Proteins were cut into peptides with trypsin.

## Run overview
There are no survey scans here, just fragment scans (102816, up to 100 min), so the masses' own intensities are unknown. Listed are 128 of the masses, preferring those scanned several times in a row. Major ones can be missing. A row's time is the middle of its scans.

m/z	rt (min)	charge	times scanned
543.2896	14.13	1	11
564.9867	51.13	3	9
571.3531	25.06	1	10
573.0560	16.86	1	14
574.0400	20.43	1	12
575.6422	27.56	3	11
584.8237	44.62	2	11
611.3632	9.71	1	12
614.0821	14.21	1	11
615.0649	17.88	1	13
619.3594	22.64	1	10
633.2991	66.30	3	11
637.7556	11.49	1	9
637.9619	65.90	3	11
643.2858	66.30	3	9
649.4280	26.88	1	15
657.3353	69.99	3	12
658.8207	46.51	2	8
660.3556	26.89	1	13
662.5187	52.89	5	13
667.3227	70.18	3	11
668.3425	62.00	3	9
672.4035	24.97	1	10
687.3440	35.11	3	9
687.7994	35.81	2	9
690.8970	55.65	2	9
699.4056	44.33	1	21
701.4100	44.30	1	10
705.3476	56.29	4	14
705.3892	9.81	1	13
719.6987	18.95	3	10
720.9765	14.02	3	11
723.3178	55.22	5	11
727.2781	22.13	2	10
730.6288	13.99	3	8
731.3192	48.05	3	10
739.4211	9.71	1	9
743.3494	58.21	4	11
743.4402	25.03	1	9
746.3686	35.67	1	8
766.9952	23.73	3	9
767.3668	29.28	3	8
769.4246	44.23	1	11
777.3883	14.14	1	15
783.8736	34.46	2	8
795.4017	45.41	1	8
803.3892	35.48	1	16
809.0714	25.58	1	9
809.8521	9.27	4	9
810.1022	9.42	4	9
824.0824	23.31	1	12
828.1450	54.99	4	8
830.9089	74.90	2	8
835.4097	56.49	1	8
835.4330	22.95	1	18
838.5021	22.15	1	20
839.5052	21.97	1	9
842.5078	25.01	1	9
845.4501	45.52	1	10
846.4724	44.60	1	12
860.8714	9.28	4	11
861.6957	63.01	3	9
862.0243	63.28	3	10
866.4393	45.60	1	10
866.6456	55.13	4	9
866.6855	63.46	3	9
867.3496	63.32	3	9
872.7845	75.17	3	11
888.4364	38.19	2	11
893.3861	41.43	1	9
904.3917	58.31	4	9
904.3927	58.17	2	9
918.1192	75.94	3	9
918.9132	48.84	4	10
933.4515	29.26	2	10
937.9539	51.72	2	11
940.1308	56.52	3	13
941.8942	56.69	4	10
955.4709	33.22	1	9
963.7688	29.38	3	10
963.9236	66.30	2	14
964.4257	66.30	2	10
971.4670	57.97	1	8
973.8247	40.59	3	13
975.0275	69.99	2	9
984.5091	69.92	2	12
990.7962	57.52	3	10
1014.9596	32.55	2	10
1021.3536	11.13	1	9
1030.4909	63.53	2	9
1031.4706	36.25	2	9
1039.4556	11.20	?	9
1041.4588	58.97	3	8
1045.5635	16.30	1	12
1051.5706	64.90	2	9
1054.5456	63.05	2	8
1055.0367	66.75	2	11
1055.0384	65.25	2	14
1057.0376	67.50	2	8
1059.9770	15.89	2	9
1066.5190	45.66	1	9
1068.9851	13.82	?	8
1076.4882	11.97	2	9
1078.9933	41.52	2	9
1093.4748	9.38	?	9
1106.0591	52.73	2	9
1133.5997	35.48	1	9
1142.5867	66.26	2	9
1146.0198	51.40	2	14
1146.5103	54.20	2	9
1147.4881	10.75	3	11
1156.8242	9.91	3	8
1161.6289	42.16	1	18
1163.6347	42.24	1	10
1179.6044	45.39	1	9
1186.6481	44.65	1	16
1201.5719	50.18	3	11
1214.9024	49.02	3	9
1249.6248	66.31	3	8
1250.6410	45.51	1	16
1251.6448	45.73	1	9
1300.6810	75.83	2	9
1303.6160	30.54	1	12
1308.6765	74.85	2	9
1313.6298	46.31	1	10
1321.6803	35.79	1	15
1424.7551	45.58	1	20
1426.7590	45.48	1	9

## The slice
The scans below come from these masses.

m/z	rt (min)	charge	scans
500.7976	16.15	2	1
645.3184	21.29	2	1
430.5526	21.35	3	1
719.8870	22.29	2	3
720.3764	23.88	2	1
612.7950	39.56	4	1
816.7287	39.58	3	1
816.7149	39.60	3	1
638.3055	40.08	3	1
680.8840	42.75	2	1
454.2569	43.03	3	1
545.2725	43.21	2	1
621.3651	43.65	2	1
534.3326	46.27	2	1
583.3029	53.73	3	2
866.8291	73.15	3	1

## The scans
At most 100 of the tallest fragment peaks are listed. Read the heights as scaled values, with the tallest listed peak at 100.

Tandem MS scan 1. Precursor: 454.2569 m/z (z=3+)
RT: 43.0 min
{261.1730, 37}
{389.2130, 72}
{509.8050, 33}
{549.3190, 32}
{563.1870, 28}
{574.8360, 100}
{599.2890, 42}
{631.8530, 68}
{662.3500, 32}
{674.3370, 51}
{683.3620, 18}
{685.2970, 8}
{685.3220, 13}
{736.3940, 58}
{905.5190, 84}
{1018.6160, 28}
Peak assignments: 549.3190 y4 | 905.5190 y7 | 1018.6160 y8 | 509.8050 y8^2
Sequence: VNEIVKEVFQR (90%)

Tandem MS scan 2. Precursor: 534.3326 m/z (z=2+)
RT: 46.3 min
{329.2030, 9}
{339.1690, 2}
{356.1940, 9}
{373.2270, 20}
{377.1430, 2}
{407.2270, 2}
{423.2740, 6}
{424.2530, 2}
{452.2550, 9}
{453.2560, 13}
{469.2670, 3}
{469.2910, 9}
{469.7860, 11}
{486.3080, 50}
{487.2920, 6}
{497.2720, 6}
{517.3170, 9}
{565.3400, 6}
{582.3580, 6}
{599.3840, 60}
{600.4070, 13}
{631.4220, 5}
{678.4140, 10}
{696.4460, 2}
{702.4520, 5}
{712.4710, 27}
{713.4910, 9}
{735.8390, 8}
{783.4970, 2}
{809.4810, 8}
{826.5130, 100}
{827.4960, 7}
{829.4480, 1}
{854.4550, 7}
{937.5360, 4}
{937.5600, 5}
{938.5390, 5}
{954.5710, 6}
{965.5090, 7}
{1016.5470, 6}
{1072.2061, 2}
Peak assignments: 486.3080 y4 | 599.3840 y5 | 712.4710 y6 | 826.5130 y7 | 954.5710 y8 | 356.1940 b3 | 582.3580 b5 | 809.4810 y7-NH3 | 937.5360 y8-NH3 | 339.1690 b3-NH3 | 452.2550 b4-NH3 | 565.3400 b5-NH3 | 678.4140 b6-NH3
Sequence: LQNLLLTPR (99%)

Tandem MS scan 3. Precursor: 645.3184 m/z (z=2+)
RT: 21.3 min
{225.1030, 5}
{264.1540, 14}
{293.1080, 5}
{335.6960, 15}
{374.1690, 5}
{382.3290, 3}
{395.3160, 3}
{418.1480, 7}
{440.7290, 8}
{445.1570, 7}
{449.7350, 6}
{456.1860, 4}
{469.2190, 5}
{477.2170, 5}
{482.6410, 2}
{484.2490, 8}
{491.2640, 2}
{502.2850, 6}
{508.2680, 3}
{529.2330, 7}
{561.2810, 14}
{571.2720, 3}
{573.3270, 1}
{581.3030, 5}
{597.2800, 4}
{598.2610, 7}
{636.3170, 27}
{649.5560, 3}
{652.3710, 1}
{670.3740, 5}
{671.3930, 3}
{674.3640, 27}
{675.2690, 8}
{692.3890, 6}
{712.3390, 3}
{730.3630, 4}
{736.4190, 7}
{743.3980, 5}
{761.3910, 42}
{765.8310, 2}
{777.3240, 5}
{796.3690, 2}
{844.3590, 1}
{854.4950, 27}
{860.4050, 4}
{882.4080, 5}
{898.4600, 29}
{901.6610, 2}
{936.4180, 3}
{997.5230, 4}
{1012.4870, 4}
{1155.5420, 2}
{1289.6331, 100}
Peak assignments: 561.2810 y5 | 674.3640 y6 | 761.3910 y7 | 898.4600 y8 | 449.7350 y8^2 | 997.5230 y9 | 293.1080 b2 | 529.2330 b4 | 860.4050 b7 | 743.3980 y7-H2O | 440.7290 y8-H2O^2 | 374.1690 b3-H2O | 598.2610 b5-H2O | 636.3170 parent-H2O^2 | 1289.6331 parent | 469.2190 internal HSIM
Sequence: EYVHSIMAPSR (99%)

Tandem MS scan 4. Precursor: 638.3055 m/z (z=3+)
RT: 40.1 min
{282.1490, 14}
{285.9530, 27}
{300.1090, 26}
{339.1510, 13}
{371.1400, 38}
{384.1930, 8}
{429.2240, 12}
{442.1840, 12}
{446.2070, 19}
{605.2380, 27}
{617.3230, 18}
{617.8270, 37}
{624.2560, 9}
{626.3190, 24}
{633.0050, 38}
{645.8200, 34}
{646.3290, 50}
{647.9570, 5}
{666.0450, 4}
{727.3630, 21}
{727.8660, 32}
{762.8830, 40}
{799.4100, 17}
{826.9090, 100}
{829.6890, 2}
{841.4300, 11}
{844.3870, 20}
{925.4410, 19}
Peak assignments: 617.3230 y11^2 | 727.3630 y13^2 | 762.8830 y14^2 | 826.9090 y16^2 | 429.2240 y4-H2O | 841.4300 y8-NH3 | 371.1400 b4-H2O | 605.2380 b6-H2O | 727.8660 y13^2 isotope
Sequence: EMGAAYGFDLSRPAANSR (90%)

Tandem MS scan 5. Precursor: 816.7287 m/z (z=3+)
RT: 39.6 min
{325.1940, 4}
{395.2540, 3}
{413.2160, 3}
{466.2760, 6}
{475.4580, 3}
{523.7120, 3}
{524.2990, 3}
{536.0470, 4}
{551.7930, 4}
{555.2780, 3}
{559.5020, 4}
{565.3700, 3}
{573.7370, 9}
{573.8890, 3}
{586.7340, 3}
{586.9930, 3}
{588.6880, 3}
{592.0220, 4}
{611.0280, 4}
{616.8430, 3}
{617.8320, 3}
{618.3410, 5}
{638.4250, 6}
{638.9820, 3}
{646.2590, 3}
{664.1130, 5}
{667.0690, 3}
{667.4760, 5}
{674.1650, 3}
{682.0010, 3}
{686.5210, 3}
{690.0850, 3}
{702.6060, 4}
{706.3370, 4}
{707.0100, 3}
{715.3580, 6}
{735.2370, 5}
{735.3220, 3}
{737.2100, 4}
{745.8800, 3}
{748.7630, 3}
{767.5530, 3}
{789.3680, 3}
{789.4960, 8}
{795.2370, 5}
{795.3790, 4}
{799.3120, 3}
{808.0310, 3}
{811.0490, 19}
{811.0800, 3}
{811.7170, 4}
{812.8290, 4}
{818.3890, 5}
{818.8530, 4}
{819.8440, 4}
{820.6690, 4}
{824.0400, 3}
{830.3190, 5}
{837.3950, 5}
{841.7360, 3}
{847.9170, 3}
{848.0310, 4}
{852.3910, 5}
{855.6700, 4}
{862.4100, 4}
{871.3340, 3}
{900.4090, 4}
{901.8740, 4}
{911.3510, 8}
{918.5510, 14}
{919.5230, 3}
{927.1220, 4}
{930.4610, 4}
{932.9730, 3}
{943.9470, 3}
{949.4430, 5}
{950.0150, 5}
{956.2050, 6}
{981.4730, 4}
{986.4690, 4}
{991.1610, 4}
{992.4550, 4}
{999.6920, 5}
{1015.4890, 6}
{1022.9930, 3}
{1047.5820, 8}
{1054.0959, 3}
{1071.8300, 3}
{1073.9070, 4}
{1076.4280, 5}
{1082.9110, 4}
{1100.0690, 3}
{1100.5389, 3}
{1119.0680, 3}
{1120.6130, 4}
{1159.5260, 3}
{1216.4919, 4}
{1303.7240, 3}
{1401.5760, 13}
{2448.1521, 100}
Peak assignments: 466.2760 y3 | 789.4960 y6 | 395.2540 y6^2 | 918.5510 y7 | 1047.5820 y8 | 524.2990 y8^2 | 616.8430 y10^2 | 1303.7240 y11 | 911.3510 b7 | 1216.4919 b10 | 1401.5760 b12 | 830.3190 b14^2 | 818.3890 y14-NH3^2 | 811.0490 parent-NH3^3 | 2448.1521 parent
Sequence: ERTMYDDYAANAEEPIIYKR (90%)

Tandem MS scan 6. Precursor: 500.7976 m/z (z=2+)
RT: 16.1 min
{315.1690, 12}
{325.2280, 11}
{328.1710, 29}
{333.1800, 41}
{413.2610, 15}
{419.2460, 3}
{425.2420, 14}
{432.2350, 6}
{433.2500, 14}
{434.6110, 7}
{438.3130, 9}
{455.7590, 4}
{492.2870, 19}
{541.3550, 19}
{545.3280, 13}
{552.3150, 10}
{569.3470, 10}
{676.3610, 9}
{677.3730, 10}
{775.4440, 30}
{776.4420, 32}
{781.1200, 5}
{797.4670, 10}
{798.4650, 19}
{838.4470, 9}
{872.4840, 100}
Peak assignments: 333.1800 y3 | 545.3280 y5 | 676.3610 y6 | 775.4440 y7 | 872.4840 y8 | 325.2280 b3 | 569.3470 b5 | 797.4670 b7 | 315.1690 y3-H2O | 552.3150 b5-NH3 | 541.3550 a5 | 492.2870 parent-NH3^2 | 328.1710 internal PVM
Sequence: KPVMIVEGK (99%)

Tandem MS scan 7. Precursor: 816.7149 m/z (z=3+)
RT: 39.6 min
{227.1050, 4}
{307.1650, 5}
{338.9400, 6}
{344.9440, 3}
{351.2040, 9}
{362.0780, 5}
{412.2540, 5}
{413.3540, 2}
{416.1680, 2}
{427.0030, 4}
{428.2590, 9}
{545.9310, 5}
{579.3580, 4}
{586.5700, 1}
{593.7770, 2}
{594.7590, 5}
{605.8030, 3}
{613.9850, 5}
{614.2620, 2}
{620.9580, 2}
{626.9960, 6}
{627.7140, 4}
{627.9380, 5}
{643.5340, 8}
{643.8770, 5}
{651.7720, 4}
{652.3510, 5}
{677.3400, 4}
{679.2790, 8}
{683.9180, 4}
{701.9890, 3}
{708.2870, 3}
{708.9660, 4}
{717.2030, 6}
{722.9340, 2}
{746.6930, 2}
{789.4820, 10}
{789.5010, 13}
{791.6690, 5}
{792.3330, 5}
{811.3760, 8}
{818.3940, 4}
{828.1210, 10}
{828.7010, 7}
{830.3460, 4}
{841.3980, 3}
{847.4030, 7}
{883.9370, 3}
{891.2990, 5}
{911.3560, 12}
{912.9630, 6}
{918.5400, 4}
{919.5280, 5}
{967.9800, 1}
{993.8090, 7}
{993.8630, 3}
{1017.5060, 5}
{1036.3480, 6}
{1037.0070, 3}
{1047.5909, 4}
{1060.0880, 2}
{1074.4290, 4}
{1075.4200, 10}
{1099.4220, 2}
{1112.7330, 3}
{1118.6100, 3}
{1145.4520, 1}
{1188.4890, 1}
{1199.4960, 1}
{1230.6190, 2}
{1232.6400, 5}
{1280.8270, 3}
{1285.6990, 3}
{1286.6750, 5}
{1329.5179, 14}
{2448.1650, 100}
The same precursor as scan 5 and at about the same time. Recurring here: that scan's b7, y6, y7 and y8.
Peak assignments: 579.3580 y4 | 789.5010 y6 | 918.5400 y7 | 1047.5909 y8 | 1118.6100 y9 | 1232.6400 y10 | 652.3510 y11^2 | 911.3560 b7 | 1074.4290 b8 | 1145.4520 b9 | 830.3460 b14^2 | 1285.6990 y11-H2O | 1286.6750 y11-NH3 | 818.3940 y14-NH3^2
Sequence: ERTMYDDYAANAEEPIIYKR (90%)

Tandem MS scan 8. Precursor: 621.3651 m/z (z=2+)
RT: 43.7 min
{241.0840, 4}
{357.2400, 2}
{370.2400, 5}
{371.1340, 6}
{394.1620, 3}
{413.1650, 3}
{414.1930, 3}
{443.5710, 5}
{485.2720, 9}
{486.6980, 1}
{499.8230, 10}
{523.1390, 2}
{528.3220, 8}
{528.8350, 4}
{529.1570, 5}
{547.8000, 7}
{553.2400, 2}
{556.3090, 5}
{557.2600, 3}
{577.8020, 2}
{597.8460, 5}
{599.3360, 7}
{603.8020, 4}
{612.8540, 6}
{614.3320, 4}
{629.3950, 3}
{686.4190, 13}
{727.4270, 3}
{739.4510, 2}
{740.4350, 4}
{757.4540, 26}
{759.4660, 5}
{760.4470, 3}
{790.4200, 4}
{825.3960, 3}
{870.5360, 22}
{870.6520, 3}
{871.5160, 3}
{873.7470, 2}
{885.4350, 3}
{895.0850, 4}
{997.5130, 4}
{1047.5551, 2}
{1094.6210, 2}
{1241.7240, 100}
Peak assignments: 629.3950 y5 | 686.4190 y6 | 757.4540 y7 | 870.5360 y8 | 499.8230 y9^2 | 528.3220 y10^2 | 485.2720 b5 | 556.3090 b6 | 370.2400 y3-NH3 | 739.4510 y7-H2O | 740.4350 y7-NH3 | 612.8540 parent-NH3^2 | 1241.7240 parent
Sequence: DAGKIAGLEVLR (99%)

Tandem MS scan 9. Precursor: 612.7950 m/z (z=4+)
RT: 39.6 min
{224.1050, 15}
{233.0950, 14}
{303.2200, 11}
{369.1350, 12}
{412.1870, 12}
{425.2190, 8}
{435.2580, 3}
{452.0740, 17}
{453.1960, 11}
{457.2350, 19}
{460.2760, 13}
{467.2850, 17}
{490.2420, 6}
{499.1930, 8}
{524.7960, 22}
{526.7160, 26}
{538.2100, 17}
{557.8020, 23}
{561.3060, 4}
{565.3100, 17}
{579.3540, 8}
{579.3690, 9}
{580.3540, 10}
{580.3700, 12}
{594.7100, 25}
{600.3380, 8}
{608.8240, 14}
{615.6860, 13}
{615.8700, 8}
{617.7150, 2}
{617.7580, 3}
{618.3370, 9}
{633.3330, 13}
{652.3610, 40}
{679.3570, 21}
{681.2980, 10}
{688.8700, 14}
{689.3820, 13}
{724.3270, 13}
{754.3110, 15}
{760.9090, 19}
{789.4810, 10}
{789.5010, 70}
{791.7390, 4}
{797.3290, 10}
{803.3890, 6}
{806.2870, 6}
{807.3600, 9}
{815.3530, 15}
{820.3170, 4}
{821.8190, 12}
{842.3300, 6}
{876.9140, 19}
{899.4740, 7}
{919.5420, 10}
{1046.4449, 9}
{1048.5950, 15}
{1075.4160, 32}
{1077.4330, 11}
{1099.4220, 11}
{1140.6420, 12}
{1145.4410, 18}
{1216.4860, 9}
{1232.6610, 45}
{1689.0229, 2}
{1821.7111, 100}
The same neutral mass as scan 7, at another charge and at about the same time. Recurring here: scan 7's b9, y4, y6, y10 and y11^2.
Peak assignments: 579.3540 y4 | 789.5010 y6 | 1232.6610 y10 | 652.3610 y11^2 | 681.2980 b5 | 1145.4410 b9 | 1216.4860 b10 | 679.3570 y12-NH3^2 | 821.8190 b14-NH3^2
Sequence: ERTMYDDYAANAEEPIIYKR (90%)

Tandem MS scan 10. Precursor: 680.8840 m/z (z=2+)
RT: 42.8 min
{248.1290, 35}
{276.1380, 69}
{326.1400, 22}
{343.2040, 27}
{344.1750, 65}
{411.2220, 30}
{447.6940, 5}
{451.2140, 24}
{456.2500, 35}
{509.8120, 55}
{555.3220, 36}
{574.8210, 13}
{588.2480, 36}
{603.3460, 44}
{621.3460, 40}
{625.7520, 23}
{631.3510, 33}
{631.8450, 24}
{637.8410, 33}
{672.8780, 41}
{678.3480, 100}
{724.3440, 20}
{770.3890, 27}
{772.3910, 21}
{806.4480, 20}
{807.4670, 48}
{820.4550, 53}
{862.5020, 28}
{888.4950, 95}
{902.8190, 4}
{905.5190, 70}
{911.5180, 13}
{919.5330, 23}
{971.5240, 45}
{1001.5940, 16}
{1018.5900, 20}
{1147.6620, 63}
Peak assignments: 678.3480 y5 | 806.4480 y6 | 905.5190 y7 | 1018.5900 y8 | 509.8120 y8^2 | 1147.6620 y9 | 631.3510 y10^2 | 456.2500 b4 | 555.3220 b5 | 911.5180 b8 | 888.4950 y7-NH3 | 1001.5940 y8-NH3 | 326.1400 b3-NH3
Sequence: VNEIVKEVFQR (99%)

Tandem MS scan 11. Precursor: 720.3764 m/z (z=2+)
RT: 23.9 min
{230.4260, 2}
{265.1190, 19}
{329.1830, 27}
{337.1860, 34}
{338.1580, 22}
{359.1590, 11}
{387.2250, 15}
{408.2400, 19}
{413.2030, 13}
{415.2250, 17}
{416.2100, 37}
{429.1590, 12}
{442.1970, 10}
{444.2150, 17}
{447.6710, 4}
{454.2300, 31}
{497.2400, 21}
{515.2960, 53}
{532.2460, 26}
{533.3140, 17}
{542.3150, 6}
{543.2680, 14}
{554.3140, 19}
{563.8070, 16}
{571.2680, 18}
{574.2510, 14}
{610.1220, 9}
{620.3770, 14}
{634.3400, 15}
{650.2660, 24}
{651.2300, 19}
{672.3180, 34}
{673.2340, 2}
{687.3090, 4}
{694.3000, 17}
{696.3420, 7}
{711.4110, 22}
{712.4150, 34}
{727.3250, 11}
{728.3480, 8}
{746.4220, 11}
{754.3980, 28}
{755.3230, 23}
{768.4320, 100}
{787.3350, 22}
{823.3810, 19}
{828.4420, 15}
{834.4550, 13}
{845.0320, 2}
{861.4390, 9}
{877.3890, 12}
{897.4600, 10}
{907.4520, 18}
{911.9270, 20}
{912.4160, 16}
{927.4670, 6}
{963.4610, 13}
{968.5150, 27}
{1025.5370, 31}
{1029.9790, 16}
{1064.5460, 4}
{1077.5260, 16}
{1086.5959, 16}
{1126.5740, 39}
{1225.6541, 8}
Peak assignments: 515.2960 y5 | 711.4110 y7 | 768.4320 y8 | 968.5150 y10 | 1025.5370 y11 | 1126.5740 y12 | 563.8070 y12^2 | 1225.6541 y13 | 415.2250 b4 | 543.2680 b6 | 672.3180 b7 | 454.2300 b5-H2O | 907.4520 b10-H2O | 387.2250 a4 | 329.1830 internal VTGA
Sequence: N[Deamidated]VVTGAEGPVPATAR (98%)

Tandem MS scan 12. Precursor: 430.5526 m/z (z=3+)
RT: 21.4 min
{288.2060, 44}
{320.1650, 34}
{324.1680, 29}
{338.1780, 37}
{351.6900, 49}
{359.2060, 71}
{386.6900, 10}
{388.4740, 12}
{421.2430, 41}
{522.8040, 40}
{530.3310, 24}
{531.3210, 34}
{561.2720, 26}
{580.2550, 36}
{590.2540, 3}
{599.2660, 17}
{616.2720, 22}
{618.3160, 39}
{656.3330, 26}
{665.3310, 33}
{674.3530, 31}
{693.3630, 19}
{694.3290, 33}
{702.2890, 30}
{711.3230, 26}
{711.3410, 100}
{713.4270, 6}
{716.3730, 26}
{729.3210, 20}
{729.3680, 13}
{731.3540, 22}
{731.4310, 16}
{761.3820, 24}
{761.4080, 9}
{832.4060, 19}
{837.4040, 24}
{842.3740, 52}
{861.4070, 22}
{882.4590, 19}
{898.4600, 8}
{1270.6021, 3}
The same neutral mass as scan 3, at another charge and at about the same time. Recurring here: scan 3's y5, y6, y7 and y8.
Peak assignments: 359.2060 y3 | 561.2720 y5 | 674.3530 y6 | 761.4080 y7 | 898.4600 y8 | 616.2720 b5 | 729.3680 b6 | 711.3410 b6-H2O | 842.3740 b7-H2O | 324.1680 internal VHS
Sequence: EYVHSIMAPSR (90%)

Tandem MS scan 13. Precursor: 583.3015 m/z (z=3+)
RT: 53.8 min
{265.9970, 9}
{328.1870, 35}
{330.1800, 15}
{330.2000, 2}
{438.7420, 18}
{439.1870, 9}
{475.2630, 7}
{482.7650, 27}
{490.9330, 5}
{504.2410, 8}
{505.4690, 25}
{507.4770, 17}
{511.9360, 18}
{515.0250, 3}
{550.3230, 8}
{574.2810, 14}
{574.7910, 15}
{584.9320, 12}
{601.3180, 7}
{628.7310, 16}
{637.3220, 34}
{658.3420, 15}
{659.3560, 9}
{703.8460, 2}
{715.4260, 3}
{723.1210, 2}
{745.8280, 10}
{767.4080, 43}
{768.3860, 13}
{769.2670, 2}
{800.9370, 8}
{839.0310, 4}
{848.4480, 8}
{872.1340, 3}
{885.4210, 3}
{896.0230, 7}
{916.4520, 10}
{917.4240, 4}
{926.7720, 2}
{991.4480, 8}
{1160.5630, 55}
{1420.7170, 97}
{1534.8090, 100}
Peak assignments: 601.3180 y5 | 658.3420 y6 | 917.4240 y8 | 1160.5630 y10 | 637.3220 y11^2 | 1420.7170 y12 | 767.4080 y13^2 | 511.9360 y13^3 | 328.1870 b3 | 475.2630 b4
Sequence: DVLFLKDC[Carbamidomethyl]VGPEVEK (99%)

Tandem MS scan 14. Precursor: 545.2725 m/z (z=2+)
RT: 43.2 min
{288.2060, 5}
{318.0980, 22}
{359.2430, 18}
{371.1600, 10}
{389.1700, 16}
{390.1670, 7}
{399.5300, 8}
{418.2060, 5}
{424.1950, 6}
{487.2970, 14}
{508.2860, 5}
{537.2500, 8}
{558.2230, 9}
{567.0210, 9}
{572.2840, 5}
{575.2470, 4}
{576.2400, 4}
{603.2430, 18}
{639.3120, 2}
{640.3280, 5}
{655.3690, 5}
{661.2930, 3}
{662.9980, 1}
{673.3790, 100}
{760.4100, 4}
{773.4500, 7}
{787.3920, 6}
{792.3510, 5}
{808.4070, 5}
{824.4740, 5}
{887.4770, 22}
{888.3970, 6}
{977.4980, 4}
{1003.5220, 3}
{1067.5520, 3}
Peak assignments: 288.2060 y2 | 359.2430 y3 | 487.2970 y4 | 673.3790 y5 | 887.4770 y7 | 318.0980 b3 | 603.2430 b5 | 575.2470 a5
Sequence: SDDVWQALR (99%)

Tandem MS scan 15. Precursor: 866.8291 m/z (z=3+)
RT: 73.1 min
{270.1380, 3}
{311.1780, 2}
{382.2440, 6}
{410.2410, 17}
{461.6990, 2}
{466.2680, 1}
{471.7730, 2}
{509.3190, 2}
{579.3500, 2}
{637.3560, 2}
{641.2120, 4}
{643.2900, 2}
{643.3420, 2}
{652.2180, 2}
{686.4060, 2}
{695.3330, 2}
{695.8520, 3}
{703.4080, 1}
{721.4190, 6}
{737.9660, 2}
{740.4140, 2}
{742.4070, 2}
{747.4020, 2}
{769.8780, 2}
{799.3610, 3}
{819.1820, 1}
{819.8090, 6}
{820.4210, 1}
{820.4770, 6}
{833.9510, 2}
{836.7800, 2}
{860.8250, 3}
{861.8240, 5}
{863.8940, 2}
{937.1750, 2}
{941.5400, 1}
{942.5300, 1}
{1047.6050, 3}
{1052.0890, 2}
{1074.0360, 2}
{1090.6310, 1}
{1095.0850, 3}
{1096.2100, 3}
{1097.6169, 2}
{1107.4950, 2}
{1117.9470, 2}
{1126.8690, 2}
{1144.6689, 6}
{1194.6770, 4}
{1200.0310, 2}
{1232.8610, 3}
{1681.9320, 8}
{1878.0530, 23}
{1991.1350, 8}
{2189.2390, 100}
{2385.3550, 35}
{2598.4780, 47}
Peak assignments: 942.5300 y9 | 471.7730 y9^2 | 1681.9320 y16 | 1878.0530 y18 | 1991.1350 y19 | 2189.2390 y21 | 1144.6689 y22^2 | 2385.3550 y23 | 410.2410 b5 | 721.4190 b8 | 740.4140 y14-H2O^2 | 703.4080 b8-H2O | 382.2440 a5 | 860.8250 parent-H2O^3 | 2598.4780 parent
Sequence: AAAPVPTLPVPSWALGKPVSLDAVNK (90%)

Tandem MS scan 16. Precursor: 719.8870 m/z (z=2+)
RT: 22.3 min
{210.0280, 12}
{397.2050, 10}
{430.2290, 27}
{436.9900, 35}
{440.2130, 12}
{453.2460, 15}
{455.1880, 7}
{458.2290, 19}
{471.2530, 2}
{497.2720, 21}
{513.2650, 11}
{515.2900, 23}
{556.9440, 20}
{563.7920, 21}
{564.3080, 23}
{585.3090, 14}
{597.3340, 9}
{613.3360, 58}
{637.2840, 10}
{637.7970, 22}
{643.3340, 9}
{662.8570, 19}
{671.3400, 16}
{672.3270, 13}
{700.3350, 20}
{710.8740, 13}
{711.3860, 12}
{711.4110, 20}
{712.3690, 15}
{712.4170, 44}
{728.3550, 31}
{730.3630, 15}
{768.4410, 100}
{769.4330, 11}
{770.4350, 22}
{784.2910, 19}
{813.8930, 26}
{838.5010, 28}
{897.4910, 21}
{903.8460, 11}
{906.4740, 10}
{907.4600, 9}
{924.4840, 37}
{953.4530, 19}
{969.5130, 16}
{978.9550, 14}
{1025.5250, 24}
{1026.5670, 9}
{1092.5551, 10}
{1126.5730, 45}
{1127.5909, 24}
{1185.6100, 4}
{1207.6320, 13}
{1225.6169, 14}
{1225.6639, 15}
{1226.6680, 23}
Against scan 11, this peptide measures about 0.98 Da lighter. The peaks in common include scan 11's y5, y7, y8, y11, y12 and y13. Moved by the same mass: scan 11's b7 to 671.3400.
Peak assignments: 515.2900 y5 | 711.4110 y7 | 768.4410 y8 | 897.4910 y9 | 1025.5250 y11 | 513.2650 y11^2 | 1126.5730 y12 | 563.7920 y12^2 | 1225.6639 y13 | 613.3360 y13^2 | 662.8570 y14^2 | 471.2530 b5 | 671.3400 b7 | 728.3550 b8 | 924.4840 b10 | 1092.5551 b12 | 497.2720 y5-H2O | 597.3340 y6-NH3 | 1207.6320 y13-H2O | 397.2050 b4-NH3 | 453.2460 b5-H2O | 906.4740 b10-H2O | 907.4600 b10-NH3 | 643.3340 a7 | 710.8740 parent-H2O^2 | 711.3860 parent-NH3^2
Sequence: NVVTGAEGPVPATAR (99%)

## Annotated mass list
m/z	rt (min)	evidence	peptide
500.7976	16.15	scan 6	KPVMIVEGK
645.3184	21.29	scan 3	EYVHSIMAPSR
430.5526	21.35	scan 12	EYVHSIMAPSR
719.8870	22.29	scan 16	NVVTGAEGPVPATAR
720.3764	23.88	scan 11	N[Deamidated]VVTGAEGPVPATAR
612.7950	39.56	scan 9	ERTMYDDYAANAEEPIIYKR
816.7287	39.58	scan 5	ERTMYDDYAANAEEPIIYKR
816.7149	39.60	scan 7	ERTMYDDYAANAEEPIIYKR
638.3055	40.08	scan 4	EMGAAYGFDLSRPAANSR
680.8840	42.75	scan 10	VNEIVKEVFQR
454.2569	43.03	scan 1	VNEIVKEVFQR
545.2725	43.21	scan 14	SDDVWQALR
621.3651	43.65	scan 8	DAGKIAGLEVLR
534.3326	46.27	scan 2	LQNLLLTPR
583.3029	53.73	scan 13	DVLFLKDC[Carbamidomethyl]VGPEVEK
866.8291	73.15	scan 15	AAAPVPTLPVPSWALGKPVSLDAVNK